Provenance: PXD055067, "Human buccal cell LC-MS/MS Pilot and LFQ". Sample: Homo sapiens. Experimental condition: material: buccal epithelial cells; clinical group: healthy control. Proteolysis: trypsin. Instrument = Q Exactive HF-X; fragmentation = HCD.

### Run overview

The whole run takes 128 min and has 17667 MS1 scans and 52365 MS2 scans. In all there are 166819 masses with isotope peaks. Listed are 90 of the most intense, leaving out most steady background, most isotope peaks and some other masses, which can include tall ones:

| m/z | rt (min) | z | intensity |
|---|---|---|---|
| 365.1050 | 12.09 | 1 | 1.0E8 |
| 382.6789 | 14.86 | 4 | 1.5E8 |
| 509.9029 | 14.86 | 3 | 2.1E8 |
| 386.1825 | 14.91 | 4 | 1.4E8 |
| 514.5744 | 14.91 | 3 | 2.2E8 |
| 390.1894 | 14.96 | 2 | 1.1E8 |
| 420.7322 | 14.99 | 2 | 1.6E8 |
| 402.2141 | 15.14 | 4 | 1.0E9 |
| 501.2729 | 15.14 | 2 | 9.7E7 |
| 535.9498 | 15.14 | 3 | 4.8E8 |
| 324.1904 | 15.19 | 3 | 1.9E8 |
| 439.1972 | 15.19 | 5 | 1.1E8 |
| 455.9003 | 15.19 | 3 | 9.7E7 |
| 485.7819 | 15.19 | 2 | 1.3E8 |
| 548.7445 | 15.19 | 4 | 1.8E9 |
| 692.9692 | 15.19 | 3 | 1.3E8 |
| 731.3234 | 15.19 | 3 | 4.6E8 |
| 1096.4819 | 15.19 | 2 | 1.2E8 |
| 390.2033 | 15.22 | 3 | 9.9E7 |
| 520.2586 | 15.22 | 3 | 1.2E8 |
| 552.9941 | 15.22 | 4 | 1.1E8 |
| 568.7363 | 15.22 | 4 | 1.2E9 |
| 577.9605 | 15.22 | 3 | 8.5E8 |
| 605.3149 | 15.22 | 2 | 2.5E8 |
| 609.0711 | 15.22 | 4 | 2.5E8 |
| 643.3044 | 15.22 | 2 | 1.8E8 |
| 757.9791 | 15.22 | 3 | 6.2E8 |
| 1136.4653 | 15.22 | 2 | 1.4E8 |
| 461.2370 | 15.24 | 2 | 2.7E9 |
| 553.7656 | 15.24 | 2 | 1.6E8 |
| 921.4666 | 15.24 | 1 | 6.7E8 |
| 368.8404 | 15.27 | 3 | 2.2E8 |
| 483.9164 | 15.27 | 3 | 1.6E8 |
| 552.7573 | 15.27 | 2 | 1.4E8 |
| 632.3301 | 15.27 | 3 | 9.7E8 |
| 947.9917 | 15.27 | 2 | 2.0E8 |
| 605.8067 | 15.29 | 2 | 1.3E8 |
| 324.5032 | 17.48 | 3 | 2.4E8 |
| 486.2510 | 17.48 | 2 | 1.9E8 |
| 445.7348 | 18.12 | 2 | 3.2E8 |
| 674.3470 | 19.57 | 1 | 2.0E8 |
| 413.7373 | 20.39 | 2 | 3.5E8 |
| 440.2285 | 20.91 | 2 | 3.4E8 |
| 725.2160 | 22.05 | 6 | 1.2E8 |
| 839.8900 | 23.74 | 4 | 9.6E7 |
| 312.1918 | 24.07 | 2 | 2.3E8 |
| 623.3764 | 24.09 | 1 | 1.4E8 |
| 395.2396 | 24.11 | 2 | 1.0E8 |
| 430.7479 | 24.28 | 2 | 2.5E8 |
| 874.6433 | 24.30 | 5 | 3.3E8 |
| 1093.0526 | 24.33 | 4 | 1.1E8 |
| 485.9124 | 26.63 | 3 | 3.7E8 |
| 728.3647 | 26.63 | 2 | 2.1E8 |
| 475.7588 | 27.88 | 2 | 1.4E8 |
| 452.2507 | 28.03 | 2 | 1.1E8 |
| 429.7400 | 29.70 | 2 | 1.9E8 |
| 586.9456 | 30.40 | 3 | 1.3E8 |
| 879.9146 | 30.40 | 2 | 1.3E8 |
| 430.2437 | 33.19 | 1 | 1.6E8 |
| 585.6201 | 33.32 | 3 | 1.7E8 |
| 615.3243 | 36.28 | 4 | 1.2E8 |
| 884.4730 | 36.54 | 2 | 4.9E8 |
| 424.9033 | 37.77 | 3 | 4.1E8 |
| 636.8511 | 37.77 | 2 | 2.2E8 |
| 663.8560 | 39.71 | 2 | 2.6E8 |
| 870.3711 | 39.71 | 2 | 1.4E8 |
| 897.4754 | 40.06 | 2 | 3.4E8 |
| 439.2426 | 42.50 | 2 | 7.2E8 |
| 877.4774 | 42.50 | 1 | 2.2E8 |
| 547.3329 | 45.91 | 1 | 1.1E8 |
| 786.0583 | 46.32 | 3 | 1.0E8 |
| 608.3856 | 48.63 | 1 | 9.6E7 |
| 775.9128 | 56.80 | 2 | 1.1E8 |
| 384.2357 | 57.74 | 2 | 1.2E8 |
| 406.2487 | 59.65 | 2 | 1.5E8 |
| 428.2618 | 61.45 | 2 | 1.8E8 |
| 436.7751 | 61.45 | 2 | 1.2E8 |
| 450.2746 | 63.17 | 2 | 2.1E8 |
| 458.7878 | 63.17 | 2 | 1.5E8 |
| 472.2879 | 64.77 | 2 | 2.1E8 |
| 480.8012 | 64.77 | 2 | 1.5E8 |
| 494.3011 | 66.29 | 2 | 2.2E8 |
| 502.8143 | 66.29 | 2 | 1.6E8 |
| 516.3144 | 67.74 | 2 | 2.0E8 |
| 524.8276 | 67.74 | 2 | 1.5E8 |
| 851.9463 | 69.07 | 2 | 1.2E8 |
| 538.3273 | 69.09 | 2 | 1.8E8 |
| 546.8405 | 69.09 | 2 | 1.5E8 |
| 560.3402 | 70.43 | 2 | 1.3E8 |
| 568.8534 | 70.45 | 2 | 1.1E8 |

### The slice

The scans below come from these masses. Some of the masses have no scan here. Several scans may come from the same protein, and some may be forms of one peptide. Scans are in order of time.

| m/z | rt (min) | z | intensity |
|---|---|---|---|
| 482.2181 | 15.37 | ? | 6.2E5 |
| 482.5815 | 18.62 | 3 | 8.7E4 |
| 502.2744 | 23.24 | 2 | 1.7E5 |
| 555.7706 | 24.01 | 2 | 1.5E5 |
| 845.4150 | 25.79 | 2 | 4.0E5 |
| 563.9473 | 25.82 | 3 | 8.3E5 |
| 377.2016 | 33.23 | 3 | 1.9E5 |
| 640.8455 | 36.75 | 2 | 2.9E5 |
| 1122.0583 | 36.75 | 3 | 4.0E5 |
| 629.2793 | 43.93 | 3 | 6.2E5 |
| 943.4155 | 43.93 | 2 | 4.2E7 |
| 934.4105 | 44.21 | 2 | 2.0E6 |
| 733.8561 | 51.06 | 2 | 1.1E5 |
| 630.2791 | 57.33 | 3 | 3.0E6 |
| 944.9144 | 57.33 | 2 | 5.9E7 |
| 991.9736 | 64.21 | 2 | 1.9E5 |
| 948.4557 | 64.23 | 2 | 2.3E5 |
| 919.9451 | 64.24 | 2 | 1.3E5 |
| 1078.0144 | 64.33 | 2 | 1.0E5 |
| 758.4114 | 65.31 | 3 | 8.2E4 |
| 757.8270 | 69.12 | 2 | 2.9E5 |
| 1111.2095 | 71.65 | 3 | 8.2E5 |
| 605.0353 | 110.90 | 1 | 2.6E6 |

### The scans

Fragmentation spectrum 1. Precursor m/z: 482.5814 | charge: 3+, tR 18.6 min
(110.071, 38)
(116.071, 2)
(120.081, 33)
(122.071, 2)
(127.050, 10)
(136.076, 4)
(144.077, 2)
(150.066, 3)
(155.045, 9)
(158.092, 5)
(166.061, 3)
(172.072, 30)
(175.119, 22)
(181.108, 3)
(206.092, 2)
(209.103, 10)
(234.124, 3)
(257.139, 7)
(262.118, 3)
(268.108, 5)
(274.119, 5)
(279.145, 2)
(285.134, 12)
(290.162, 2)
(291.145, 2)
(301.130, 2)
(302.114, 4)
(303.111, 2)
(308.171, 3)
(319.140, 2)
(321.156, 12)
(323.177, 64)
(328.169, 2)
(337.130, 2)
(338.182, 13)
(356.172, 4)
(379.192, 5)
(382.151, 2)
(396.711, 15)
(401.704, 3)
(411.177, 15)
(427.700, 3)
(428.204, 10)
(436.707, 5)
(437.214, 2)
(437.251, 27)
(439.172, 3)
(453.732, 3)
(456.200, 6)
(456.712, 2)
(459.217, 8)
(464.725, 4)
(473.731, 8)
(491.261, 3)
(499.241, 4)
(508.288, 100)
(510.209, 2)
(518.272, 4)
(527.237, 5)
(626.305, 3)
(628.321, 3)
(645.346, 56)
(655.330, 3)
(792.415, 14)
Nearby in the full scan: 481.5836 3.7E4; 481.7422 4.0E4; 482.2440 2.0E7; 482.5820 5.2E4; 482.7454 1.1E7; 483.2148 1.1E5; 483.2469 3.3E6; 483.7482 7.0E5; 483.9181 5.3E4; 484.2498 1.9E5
Rank 1: VFQNRFSTQYR [leaning, 70%]
Protein: Ubiquitin recognition factor in ER-associated degradation protein 1 (UFD1, Q92890), if the peptide is right
Identified fragments:
- y1+, 175.119
- y2+, 338.182
- b5+, 645.346
- b5++, 323.177
- b6+, 792.415
- b6++, 396.711
- y1-NH3+, 158.092
- y2-NH3+, 321.156
- b5-NH3+, 628.321
- immonium F, 120.081
- immonium Y, 136.076

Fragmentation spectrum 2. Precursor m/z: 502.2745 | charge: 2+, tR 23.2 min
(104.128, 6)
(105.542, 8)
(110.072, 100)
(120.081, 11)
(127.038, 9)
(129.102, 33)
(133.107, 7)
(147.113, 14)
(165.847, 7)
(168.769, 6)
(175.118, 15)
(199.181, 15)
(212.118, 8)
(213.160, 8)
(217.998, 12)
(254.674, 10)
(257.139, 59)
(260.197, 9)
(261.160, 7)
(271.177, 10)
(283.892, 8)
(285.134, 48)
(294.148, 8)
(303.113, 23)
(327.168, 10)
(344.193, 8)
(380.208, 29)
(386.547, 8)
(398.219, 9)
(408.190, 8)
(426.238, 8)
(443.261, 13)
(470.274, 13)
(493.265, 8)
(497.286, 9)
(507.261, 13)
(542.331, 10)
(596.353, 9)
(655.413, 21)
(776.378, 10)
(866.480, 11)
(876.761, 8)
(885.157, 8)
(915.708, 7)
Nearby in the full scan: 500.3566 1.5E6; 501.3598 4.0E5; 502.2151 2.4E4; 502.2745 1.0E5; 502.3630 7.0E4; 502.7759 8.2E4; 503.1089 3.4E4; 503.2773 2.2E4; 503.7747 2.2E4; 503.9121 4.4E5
Rank 1: HFLVVNM(ox)K [confident, 99%]
Protein: Phosphatidylethanolamine-binding protein 1 (PEBP1, P30086)
Identified fragments:
- y1+, 147.113
- y2+, 294.148
- y3+, 408.190
- y4+, 507.261
- y7+, 866.480
- b2+, 285.134
- b3+, 398.219
- b4+, 497.286
- b5+, 596.353
- y1-H2O+, 129.102
- y3-CH4SO+, 344.193
- y4-CH4SO+, 443.261
- y5-CH4SO+, 542.331
- y6-CH4SO+, 655.413
- b3-H2O+, 380.208
- a2+, 257.139
- precursor-CH4SO++, 470.274
- precursor-H2O++, 493.265
- int. LV, 213.160
- int. FL, 261.160
- immonium H, 110.072
- immonium F, 120.081

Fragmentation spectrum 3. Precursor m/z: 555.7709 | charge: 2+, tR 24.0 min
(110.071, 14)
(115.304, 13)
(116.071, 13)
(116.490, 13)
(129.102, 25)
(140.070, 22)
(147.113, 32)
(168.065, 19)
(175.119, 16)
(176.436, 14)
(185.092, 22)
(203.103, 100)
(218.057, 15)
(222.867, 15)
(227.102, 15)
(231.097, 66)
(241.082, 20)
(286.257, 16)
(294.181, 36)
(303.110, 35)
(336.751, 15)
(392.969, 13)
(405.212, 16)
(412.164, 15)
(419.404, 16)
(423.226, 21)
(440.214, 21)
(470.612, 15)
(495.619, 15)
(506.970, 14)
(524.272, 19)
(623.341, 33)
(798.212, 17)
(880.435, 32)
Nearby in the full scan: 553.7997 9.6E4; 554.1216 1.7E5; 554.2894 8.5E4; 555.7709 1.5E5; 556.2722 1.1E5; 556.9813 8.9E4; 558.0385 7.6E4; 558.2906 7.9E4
Rank 1: TEEQVTEFK [confident, 99%]
Protein: Calmodulin-like protein 3 (CALML3, P27482)
Identified fragments:
- y1+, 147.113
- y2+, 294.181
- y3+, 423.226
- y4+, 524.272
- y5+, 623.341
- y7+, 880.435
- b2+, 231.097
- y1-H2O+, 129.102
- y3-H2O+, 405.212
- a2+, 203.103

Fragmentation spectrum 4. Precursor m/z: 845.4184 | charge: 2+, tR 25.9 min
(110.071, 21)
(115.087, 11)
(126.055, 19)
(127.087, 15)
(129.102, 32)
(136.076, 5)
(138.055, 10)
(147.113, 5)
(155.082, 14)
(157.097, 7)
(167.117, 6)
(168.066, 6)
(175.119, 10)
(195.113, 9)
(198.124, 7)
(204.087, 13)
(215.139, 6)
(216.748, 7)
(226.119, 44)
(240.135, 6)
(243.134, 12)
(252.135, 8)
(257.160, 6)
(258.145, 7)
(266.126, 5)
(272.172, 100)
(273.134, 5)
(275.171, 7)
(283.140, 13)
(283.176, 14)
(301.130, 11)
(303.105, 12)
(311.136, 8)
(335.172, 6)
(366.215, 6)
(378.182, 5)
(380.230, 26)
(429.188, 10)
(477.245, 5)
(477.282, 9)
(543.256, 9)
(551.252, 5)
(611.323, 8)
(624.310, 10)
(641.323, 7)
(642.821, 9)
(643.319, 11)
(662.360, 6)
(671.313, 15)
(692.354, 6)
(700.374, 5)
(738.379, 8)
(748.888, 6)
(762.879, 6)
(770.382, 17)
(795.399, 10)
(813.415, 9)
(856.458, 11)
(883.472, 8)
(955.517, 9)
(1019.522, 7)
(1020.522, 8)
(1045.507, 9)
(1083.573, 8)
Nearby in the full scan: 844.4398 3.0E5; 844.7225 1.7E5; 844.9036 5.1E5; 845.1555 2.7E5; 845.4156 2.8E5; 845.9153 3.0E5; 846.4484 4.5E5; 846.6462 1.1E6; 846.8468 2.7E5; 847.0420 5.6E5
Rank 1: LEYHQVIQQM(ox)EQK [confident, 99%]
Protein: Nucleobindin-2 (NUCB2, P80303)
Identified fragments:
- y1+, 147.113
- y2+, 275.171
- y4+, 551.252
- y8+, 1019.522
- y10++, 642.821
- b2+, 243.134
- b4+, 543.256
- b5+, 671.313
- b6+, 770.382
- b7+, 883.472
- y1-H2O+, 129.102
- y2-H2O+, 257.160
- y2-NH3+, 258.145
- y7-CH4SO+, 856.458
- y8-CH4SO+, 955.517
- y9-CH4SO+, 1083.573
- a2+, 215.139
- a5+, 643.319
- precursor-CH4SO++, 813.415
- immonium H, 110.071
- immonium Y, 136.076
- y8+ isotope, 1020.522

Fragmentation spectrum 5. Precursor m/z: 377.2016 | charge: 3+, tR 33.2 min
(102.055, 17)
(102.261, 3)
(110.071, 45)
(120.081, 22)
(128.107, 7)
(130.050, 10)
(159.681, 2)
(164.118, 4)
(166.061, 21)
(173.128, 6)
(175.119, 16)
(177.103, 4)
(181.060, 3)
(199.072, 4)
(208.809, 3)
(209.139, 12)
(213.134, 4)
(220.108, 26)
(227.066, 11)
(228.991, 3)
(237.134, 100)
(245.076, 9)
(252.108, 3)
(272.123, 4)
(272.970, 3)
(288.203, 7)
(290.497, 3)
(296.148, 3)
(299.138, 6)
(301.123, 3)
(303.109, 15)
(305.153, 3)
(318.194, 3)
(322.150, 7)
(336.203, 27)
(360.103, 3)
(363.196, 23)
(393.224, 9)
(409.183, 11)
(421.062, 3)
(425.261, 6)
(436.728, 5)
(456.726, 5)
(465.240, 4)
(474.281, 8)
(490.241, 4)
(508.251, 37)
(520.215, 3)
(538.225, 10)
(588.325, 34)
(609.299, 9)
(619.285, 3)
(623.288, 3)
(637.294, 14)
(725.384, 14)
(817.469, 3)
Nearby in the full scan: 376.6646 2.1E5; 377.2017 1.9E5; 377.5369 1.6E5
Rank 1: VTGFHNWIR [confident, 99%]
Protein: Uridylate-specific endoribonuclease (ENDOU, P21128)
Identified fragments:
- y1+, 175.119
- y2+, 288.203
- y3+, 474.281
- y4+, 588.325
- y5+, 725.384
- y5++, 363.196
- y6++, 436.728
- y7++, 465.240
- y7-NH3++, 456.726
- a2+, 173.128
- immonium H, 110.071
- immonium F, 120.081

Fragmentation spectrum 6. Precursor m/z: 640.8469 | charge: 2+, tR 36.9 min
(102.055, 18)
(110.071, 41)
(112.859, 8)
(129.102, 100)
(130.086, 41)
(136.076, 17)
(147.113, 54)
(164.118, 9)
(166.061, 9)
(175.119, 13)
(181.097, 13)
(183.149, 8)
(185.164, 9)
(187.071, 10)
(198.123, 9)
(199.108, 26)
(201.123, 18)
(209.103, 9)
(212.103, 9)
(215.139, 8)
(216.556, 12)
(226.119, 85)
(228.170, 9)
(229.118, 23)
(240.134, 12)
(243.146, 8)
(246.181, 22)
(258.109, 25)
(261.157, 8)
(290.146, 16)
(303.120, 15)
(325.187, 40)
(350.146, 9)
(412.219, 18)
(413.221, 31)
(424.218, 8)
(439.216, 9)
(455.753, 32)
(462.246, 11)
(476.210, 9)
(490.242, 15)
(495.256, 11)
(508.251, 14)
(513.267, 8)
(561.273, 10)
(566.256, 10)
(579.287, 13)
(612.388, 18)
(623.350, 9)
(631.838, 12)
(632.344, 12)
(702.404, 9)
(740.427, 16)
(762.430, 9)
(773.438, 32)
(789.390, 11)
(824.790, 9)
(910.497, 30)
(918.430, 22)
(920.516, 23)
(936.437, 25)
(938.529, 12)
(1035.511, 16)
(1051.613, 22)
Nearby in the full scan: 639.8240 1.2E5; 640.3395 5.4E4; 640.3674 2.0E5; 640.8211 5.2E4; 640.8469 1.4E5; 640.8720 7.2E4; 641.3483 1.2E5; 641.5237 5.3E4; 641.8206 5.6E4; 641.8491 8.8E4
Rank 1: EGAIHAVEEVVK [confident, 99%]
Protein: Protein FAM25A (FAM25A, B3EWG3)
Identified fragments:
- y1+, 147.113
- y2+, 246.181
- y6+, 702.404
- y7+, 773.438
- y8+, 910.497
- y8++, 455.753
- b2+, 187.071
- b3+, 258.109
- b5+, 508.251
- b6+, 579.287
- b6++, 290.146
- b9+, 936.437
- b10+, 1035.511
- y1-H2O+, 129.102
- y1-NH3+, 130.086
- y2-H2O+, 228.170
- b5-H2O+, 490.242
- b6-H2O+, 561.273
- b8-H2O+, 789.390
- b9-H2O+, 918.430
- a1+, 102.055
- precursor-H2O++, 631.838
- int. VE-CO, 201.123
- int. HA, 209.103
- int. VE, 229.118
- immonium H, 110.071
- precursor-H2O++ isotope, 632.344

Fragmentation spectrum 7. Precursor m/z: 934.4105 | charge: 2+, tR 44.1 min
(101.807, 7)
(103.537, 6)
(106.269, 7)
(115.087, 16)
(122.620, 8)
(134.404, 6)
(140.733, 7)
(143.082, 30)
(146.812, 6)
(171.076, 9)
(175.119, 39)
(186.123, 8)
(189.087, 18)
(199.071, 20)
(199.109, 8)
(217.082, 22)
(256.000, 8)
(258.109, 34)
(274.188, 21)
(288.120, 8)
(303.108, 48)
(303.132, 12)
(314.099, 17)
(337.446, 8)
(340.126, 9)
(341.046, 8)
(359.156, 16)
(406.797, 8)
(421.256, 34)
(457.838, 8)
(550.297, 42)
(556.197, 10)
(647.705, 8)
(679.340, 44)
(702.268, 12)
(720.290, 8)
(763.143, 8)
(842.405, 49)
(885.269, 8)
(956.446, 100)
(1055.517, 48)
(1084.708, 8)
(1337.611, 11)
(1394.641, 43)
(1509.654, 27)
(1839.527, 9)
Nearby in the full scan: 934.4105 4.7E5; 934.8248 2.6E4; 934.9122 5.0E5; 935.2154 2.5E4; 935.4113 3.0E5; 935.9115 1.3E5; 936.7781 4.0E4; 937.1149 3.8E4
Rank 1: AADTDGD(-h2o)GQVNYEEFVR [fairly confident, 85%]
Protein: Calmodulin-like protein 3 (CALML3, P27482)
Identified fragments:
- y1+, 175.119
- y2+, 274.188
- y3+, 421.256
- y4+, 550.297
- y5+, 679.340
- y6+, 842.405
- y7+, 956.446
- y8+, 1055.517
- y11+, 1337.611
- y12+, 1394.641
- y13+, 1509.654
- b2+, 143.082
- b3+, 258.109
- b4+, 359.156
- a2+, 115.087
- int. DT-CO, 189.087
- int. DT-H2O, 199.071
- int. DT, 217.082
- int. ADT, 288.120
- int. GD(-h2o)GQ, 340.126

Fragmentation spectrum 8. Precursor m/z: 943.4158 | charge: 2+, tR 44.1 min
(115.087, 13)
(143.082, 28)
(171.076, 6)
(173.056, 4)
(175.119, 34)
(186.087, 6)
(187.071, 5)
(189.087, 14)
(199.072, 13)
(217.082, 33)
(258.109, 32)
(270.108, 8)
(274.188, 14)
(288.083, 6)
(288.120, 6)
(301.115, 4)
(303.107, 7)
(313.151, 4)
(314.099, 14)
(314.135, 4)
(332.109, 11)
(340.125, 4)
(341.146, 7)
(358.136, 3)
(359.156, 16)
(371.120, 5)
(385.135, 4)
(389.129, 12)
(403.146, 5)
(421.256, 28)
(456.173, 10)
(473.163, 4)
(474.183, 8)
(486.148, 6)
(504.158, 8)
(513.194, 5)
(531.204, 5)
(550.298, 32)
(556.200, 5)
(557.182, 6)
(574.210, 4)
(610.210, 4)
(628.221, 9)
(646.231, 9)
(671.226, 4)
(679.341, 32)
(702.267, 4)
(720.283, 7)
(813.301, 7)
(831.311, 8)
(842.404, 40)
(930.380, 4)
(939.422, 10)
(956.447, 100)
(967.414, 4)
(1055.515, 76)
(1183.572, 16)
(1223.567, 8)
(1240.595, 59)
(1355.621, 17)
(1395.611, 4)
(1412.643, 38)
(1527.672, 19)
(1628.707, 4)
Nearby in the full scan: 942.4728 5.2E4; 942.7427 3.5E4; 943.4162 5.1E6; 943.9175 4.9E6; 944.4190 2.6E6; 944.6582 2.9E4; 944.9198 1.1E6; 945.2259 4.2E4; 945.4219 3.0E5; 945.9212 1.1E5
Compared with scan 7, this peptide measures about 18.01 Da heavier. The peaks in common include that scan's y1+, y2+, y3+, y4+, y5+, y6+, y7+ and y8+. Moved by the same mass: that scan's y11+ to 1355.621, y12+ to 1412.643, y13+ to 1527.672.
Rank 1: AADTDGDGQVNYEEFVR [confident, 99%]
Protein: Calmodulin-like protein 3 (CALML3, P27482)
Identified fragments:
- y1+, 175.119
- y2+, 274.188
- y3+, 421.256
- y4+, 550.298
- y5+, 679.341
- y6+, 842.404
- y7+, 956.447
- y8+, 1055.515
- y9+, 1183.572
- y10+, 1240.595
- y11+, 1355.621
- y12+, 1412.643
- y13+, 1527.672
- y14+, 1628.707
- b2+, 143.082
- b3+, 258.109
- b4+, 359.156
- b5+, 474.183
- b6+, 531.204
- b7+, 646.231
- b9+, 831.311
- b10+, 930.380
- y7-NH3+, 939.422
- y10-NH3+, 1223.567
- y12-NH3+, 1395.611
- b4-H2O+, 341.146
- b5-H2O+, 456.173
- b6-H2O+, 513.194
- b7-H2O+, 628.221
- b9-H2O+, 813.301
- a2+, 115.087
- int. DG, 173.056
- int. GQ, 186.087
- int. AD, 187.071
- int. DT-CO, 189.087
- int. DT-H2O, 199.072
- int. DT, 217.082
- int. ADT-H2O, 270.108
- int. DGD, 288.083
- int. ADT, 288.120
- int. DGQ, 301.115
- int. DTD-H2O, 314.099
- int. DTD, 332.109
- int. GDGQ, 358.136
- int. DTDG, 389.129
- int. ADTD, 403.146

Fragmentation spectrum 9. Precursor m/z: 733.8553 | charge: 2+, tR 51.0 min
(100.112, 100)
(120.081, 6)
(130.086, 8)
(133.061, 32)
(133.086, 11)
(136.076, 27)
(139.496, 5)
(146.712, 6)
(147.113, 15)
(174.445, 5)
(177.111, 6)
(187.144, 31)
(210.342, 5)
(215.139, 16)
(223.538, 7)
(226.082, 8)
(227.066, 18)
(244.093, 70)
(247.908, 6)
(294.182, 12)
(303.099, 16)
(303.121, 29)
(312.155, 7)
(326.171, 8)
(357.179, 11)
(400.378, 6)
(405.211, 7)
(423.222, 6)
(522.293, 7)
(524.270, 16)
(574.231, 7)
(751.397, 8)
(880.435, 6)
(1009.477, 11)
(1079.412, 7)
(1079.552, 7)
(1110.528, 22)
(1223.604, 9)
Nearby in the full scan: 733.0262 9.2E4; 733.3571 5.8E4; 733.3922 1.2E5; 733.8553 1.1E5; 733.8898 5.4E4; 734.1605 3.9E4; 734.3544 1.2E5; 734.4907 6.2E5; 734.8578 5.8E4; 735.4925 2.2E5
Against scan 3, the neutral mass is about 356.17 Da heavier. The peaks in common include that scan's y1+, y2+, y3+, y4+ and y7+.
Rank 1: DQLTEEQVTEFK [confident, 99%]
Protein: Calmodulin-like protein 3 (CALML3, P27482)
Identified fragments:
- y1+, 147.113
- y2+, 294.182
- y3+, 423.222
- y4+, 524.270
- y6+, 751.397
- y7+, 880.435
- y8+, 1009.477
- y9+, 1110.528
- y10+, 1223.604
- b2+, 244.093
- b3+, 357.179
- y1-NH3+, 130.086
- y3-H2O+, 405.211
- b2-H2O+, 226.082
- b2-NH3+, 227.066
- immonium F, 120.081

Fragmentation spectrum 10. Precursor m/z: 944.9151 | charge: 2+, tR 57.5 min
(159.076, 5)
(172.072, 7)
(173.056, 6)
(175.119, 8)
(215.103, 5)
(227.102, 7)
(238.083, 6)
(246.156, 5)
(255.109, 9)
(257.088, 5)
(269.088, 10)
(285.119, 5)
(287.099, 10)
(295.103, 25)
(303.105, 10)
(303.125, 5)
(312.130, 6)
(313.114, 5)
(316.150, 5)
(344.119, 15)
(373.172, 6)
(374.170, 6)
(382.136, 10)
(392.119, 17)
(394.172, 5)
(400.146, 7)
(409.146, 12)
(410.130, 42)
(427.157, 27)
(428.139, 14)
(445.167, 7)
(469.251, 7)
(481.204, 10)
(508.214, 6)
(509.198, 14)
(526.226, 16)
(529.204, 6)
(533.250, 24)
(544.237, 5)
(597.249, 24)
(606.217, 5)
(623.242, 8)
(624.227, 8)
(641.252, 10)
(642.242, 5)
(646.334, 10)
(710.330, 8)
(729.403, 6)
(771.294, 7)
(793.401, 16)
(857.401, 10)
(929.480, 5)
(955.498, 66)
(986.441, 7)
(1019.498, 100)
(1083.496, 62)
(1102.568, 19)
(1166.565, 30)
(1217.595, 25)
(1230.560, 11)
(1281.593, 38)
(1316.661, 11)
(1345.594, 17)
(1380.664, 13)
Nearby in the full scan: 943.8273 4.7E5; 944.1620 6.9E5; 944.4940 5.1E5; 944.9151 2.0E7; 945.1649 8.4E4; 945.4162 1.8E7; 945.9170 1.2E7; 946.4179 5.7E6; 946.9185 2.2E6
Rank 1: DGNGTVDFPEFLGM(ox)M(ox)AR [confident, 99%]
Protein: Calmodulin-like protein 3 (CALML3, P27482)
Identified fragments:
- y1+, 175.119
- y2+, 246.156
- y5+, 597.249
- y6+, 710.330
- y7+, 857.401
- y8+, 986.441
- y9+, 1083.496
- y10+, 1230.560
- y11+, 1345.594
- b2+, 173.056
- b3+, 287.099
- b4+, 344.119
- b5+, 445.167
- b6+, 544.237
- y6-CH4SO+, 646.334
- y7-CH4SO+, 793.401
- y9-CH4SO+, 1019.498
- y9-H2O++, 533.250
- y10-CH4SO+, 1166.565
- y11-CH4SO+, 1281.593
- y12-CH4SO+, 1380.664
- b3-H2O+, 269.088
- b5-H2O+, 427.157
- b5-NH3+, 428.139
- b6-H2O+, 526.226
- b7-H2O+, 641.252
- b7-NH3+, 642.242
- int. TVD, 316.150
- int. GTVD, 373.172
- int. FPE, 374.170

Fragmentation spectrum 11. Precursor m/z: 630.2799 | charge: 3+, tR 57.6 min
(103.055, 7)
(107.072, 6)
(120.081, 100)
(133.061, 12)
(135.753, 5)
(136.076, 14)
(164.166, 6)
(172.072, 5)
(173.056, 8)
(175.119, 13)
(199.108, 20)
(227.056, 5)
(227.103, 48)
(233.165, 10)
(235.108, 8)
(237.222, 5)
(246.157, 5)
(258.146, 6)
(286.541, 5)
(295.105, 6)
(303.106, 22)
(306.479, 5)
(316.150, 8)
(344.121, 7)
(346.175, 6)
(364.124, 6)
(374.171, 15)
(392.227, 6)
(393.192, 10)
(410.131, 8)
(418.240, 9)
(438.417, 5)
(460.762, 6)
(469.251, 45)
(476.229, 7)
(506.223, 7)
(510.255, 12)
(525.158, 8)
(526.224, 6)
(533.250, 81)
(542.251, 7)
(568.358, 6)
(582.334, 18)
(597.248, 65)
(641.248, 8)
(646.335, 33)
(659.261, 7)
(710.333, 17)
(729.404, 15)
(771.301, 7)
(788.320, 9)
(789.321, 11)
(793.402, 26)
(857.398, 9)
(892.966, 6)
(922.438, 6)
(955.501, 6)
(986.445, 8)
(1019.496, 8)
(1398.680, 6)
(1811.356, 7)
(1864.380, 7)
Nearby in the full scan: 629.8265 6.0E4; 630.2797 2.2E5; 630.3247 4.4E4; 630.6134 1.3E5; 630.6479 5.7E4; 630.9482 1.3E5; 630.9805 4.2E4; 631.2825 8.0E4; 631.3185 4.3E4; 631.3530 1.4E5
Same neutral mass as scan 10, in a different charge state and at about the same time. Recurring here: scan 10's b2+, b4+, y1+, y2+, y5+, y6+, y7+ and y8+.
Rank 1: DGNGTVDFPEFLGM(ox)M(ox)AR [confident, 99%]
Protein: Calmodulin-like protein 3 (CALML3, P27482)
Identified fragments:
- y1+, 175.119
- y2+, 246.157
- y3+, 393.192
- y5+, 597.248
- y6+, 710.333
- y7+, 857.398
- y8+, 986.445
- y9++, 542.251
- b2+, 173.056
- b4+, 344.121
- b7+, 659.261
- y4-CH4SO+, 476.229
- y6-CH4SO+, 646.335
- y7-CH4SO+, 793.402
- y9-CH4SO+, 1019.496
- y9-CH4SO++, 510.255
- y9-H2O++, 533.250
- b6-H2O+, 526.224
- b7-H2O+, 641.248
- b8-H2O+, 788.320
- int. GN, 172.072
- int. PE-CO, 199.108
- int. PE, 227.103
- int. GTV, 258.146
- int. TVD, 316.150
- int. FPE, 374.171
- immonium F, 120.081

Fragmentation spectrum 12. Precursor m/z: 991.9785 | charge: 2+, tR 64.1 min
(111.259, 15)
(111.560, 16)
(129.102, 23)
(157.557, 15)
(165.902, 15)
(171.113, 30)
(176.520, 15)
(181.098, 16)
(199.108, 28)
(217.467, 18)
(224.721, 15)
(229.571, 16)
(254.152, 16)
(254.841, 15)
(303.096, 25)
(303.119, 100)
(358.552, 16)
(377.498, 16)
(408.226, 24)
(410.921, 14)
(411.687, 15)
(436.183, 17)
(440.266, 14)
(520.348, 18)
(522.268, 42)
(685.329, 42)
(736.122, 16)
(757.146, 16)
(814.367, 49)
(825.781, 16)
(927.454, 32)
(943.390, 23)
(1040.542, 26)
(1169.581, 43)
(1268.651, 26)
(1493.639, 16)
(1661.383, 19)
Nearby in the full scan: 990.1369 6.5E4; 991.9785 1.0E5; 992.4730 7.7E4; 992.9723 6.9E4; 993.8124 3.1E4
Rank 1: SGPTEDQVEILEYNFNK [fairly confident, 90%]
Protein: Homeodomain-only protein (HOPX, Q9BPY8)
Identified fragments:
- y3+, 408.226
- y4+, 522.268
- y5+, 685.329
- y7+, 927.454
- y8+, 1040.542
- y10+, 1268.651
- b8+, 814.367
- b9+, 943.390
- b11+, 1169.581
- y1-H2O+, 129.102

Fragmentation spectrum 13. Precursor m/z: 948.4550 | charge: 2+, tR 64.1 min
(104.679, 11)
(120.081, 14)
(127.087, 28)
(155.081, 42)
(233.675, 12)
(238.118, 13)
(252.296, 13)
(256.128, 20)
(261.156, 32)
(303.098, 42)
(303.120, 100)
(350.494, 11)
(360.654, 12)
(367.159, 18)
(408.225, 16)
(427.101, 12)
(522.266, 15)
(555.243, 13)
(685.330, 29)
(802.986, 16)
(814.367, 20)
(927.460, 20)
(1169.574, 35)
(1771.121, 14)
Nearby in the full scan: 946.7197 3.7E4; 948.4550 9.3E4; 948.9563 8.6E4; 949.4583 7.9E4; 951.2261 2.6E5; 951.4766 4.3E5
Against scan 12, the neutral mass is about 87.05 Da lighter. The two peak together, so the shorter may have broken off the longer in the ion source. The peaks in common include scan 12's y3+, y4+, y5+ and y7+.
Rank 1: GPTEDQVEILEYNFNK [confident, 99%]
Protein: Homeodomain-only protein (HOPX, Q9BPY8)
Identified fragments:
- y2+, 261.156
- y3+, 408.225
- y4+, 522.266
- y5+, 685.330
- y6+, 814.367
- y7+, 927.460
- y9+, 1169.574
- b2+, 155.081
- b3+, 256.128
- b3-H2O+, 238.118
- b4-H2O+, 367.159
- a2+, 127.087
- immonium F, 120.081

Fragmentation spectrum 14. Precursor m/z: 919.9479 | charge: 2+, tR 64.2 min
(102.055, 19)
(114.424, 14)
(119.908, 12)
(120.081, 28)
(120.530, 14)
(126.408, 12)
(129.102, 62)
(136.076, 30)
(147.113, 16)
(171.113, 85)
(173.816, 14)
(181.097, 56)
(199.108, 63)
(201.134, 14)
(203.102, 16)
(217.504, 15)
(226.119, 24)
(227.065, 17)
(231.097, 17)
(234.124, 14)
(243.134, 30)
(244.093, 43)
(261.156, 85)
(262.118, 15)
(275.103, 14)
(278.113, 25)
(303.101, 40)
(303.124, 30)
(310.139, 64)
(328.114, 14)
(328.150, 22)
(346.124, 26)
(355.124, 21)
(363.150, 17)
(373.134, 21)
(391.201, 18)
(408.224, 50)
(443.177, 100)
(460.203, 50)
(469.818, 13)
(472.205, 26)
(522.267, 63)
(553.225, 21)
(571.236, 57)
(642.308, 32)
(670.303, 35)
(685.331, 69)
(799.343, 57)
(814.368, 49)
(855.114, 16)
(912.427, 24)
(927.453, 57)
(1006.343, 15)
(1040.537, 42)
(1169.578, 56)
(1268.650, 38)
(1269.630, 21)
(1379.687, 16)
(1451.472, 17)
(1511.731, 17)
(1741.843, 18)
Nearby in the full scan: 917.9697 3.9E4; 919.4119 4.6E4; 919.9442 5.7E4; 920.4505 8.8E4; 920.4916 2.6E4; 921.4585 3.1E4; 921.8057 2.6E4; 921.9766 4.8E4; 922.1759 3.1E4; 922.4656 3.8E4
Against scan 13, this peptide measures about 57.01 Da lighter. The two peak together, so the shorter may have broken off the longer in the ion source. Shared peaks include scan 13's y2+, y3+, y4+, y5+, y6+, y7+ and y9+. Moved by the same mass: scan 13's b3+ to 199.108 (b2+ here).
Rank 1: PTEDQVEILEYNFNK [confident, 99%]
Protein: Homeodomain-only protein (HOPX, Q9BPY8)
Identified fragments:
- y1+, 147.113
- y2+, 261.156
- y3+, 408.224
- y4+, 522.267
- y5+, 685.331
- y6+, 814.368
- y7+, 927.453
- y8+, 1040.537
- y9+, 1169.578
- y10+, 1268.650
- y12+, 1511.731
- y14+, 1741.843
- b2+, 199.108
- b3+, 328.150
- b4+, 443.177
- b5+, 571.236
- b6+, 670.303
- b7+, 799.343
- b8+, 912.427
- y1-H2O+, 129.102
- y3-NH3+, 391.201
- y11-NH3+, 1379.687
- b2-H2O+, 181.097
- b3-H2O+, 310.139
- b5-H2O+, 553.225
- a2+, 171.113
- a6+, 642.308
- int. TE-CO, 203.102
- int. TE, 231.097
- int. NF-CO, 234.124
- int. EI, 243.134
- int. DQ, 244.093
- int. NF, 262.118
- int. YN, 278.113
- int. TED-H2O, 328.114
- int. TED, 346.124
- int. EDQ-H2O, 355.124
- int. EDQ, 373.134
- int. EDQV, 472.205
- immonium E, 102.055
- immonium F, 120.081
- immonium Y, 136.076

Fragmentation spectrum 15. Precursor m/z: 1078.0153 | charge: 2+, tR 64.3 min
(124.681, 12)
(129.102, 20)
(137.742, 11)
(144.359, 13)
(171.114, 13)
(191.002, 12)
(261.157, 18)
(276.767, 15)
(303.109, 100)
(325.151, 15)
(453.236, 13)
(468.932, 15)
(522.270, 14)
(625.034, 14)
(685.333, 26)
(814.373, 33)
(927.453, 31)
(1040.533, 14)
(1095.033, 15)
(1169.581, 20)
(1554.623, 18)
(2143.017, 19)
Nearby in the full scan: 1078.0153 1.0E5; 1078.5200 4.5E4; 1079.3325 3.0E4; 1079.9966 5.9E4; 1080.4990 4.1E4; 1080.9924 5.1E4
Compared with scan 12, this peptide measures about 172.07 Da heavier. Shared peaks include scan 12's y4+, y5+, y7+ and y8+.
Rank 1: TASGPTEDQVEILEYNFNK [fairly confident, 90%]
Protein: Homeodomain-only protein (HOPX, Q9BPY8)
Identified fragments:
- y2+, 261.157
- y4+, 522.270
- y5+, 685.333
- y6+, 814.373
- y7+, 927.453
- y8+, 1040.533
- y9+, 1169.581
- y1-H2O+, 129.102

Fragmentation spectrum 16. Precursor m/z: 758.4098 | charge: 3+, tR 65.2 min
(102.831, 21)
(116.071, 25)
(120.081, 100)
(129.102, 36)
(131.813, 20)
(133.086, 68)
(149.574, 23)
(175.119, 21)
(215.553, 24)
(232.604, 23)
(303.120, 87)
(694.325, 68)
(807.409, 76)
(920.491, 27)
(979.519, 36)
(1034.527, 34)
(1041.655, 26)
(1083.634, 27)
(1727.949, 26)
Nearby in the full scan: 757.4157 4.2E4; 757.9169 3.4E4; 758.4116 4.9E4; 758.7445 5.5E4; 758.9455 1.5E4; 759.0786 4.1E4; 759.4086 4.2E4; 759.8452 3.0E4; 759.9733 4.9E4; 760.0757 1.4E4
Rank 1: LFSKPTYAAFINLLNNYQR [fairly confident, 90%]
Protein: Uridylate-specific endoribonuclease (ENDOU, P21128)
Identified fragments:
- y1+, 175.119
- y5+, 694.325
- y6+, 807.409
- y7+, 920.491
- y8+, 1034.527
- b9+, 979.519
- immonium F, 120.081

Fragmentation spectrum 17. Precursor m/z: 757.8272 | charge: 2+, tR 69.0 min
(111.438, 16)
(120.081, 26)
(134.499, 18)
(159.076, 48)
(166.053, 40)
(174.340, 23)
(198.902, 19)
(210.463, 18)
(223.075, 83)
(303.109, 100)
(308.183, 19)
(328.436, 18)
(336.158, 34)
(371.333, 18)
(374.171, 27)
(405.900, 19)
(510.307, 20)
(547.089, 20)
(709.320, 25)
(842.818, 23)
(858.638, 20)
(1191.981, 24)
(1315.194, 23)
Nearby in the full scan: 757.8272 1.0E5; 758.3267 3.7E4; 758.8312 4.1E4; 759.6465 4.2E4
Compared with scan 10, this peptide measures about 374.18 Da lighter. Shifted by that mass: that scan's y5+ to 223.075 (y2+ here), y6+ to 336.158 (y3+ here), y9+ to 709.320 (y6+ here).
Rank 1: DGNGTVDFPEFLGM(ox) [fairly confident, 90%]
Protein: Calmodulin-like protein 3 (CALML3, P27482)
Identified fragments:
- y1+, 166.053
- y2+, 223.075
- y3+, 336.158
- y6+, 709.320
- y2-CH4SO+, 159.076
- int. FPE, 374.171
- immonium F, 120.081

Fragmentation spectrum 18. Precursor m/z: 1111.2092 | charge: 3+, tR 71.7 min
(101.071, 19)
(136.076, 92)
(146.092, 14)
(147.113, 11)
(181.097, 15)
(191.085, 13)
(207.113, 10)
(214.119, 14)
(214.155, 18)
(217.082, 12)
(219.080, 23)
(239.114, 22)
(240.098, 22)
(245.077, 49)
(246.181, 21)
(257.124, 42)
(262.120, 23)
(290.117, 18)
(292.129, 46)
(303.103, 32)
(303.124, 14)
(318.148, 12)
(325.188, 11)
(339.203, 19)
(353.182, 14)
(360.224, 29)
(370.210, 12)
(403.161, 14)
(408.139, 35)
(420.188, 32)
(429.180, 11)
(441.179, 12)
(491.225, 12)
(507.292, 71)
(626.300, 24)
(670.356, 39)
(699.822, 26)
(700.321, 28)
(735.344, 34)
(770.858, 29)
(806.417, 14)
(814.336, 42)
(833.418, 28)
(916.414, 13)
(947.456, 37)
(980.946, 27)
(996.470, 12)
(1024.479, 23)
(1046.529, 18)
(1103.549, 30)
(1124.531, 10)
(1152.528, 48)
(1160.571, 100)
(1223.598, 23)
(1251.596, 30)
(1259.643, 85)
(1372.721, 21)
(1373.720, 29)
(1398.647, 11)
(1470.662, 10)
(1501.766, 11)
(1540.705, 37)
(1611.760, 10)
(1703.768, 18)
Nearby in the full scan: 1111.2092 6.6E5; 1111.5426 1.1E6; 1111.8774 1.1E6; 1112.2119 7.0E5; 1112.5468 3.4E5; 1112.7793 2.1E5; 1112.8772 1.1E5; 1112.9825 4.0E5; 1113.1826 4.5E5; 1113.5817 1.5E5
Rank 1: DEYYSRPLQVM(ox)AAYQQIVGGVNYYFNVK [confident, 99%]
Protein: Cystatin-D (CST5, P28325)
Identified fragments:
- y1+, 147.113
- y2+, 246.181
- y3+, 360.224
- y4+, 507.292
- y5+, 670.356
- y6+, 833.418
- y7+, 947.456
- y8+, 1046.529
- y9+, 1103.549
- y10+, 1160.571
- y11+, 1259.643
- y12+, 1372.721
- b2+, 245.077
- b3+, 408.139
- b6+, 814.336
- b8+, 1024.479
- b9+, 1152.528
- b10+, 1251.596
- b10++, 626.300
- b11+, 1398.647
- b11++, 699.822
- b12++, 735.344
- b13+, 1540.705
- b13++, 770.858
- b14+, 1703.768
- b15++, 916.414
- y14-NH3++, 806.417
- a2+, 217.082
- a9+, 1124.531
- a10+, 1223.598
- int. M(ox)A-CO, 191.085
- int. VN, 214.119
- int. M(ox)A, 219.080
- int. QQ, 257.124
- int. FN, 262.120
- int. M(ox)AA, 290.117
- int. YQ, 292.129
- int. VM(ox)A, 318.148
- int. PLQ, 339.203
- int. QQI, 370.210
- int. YQQ, 420.188
- int. NYY, 441.179
- int. AYQQ, 491.225
- immonium Q, 101.071
- immonium Y, 136.076
- b11++ isotope, 700.321
- y12+ isotope, 1373.720

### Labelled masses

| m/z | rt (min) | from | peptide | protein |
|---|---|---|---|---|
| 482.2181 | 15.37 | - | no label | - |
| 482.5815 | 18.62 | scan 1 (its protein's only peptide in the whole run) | VFQNRFSTQYR (uncertain) | UFD1, if the peptide is right (rests on one peptide) |
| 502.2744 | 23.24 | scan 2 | HFLVVNM(ox)K | PEBP1 |
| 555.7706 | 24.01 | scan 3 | TEEQVTEFK | CALML3 |
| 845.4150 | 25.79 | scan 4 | LEYHQVIQQM(ox)EQK | NUCB2 |
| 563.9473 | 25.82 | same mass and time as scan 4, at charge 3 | LEYHQVIQQM(ox)EQK | NUCB2 |
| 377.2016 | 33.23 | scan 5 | VTGFHNWIR | ENDOU |
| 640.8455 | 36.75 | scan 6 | EGAIHAVEEVVK | FAM25A |
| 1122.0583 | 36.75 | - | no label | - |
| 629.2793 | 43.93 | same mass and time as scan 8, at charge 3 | AADTDGDGQVNYEEFVR | CALML3 |
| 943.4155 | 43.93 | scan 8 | AADTDGDGQVNYEEFVR | CALML3 |
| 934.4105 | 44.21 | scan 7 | AADTDGD(-h2o)GQVNYEEFVR | CALML3 |
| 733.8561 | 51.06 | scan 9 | DQLTEEQVTEFK | CALML3 |
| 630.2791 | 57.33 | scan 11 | DGNGTVDFPEFLGM(ox)M(ox)AR | CALML3 |
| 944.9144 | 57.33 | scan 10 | DGNGTVDFPEFLGM(ox)M(ox)AR | CALML3 |
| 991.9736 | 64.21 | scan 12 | SGPTEDQVEILEYNFNK | HOPX |
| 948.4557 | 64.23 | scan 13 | GPTEDQVEILEYNFNK | HOPX |
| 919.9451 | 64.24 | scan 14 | PTEDQVEILEYNFNK | HOPX |
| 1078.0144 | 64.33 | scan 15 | TASGPTEDQVEILEYNFNK | HOPX |
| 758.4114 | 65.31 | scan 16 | LFSKPTYAAFINLLNNYQR | ENDOU |
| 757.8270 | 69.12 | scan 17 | DGNGTVDFPEFLGM(ox) | CALML3 |
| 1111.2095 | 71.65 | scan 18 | DEYYSRPLQVM(ox)AAYQQIVGGVNYYFNVK | CST5 |
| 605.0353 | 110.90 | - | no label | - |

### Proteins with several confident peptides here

- Scans 3, 7, 8, 9, 10, 11 and 17: 5 peptides of Calmodulin-like protein 3 (CALML3, P27482). These scans cover residues 3-14, 59-75 and 128-144 of its 149 residues.
- Scans 5 and 16: 2 peptides of Uridylate-specific endoribonuclease (ENDOU, P21128). These scans cover residues 193-211 and 296-304 of its 410 residues.
- Scans 12, 13, 14 and 15: 4 peptides of Homeodomain-only protein (HOPX, Q9BPY8). These scans cover residues 5-23 of its 73 residues.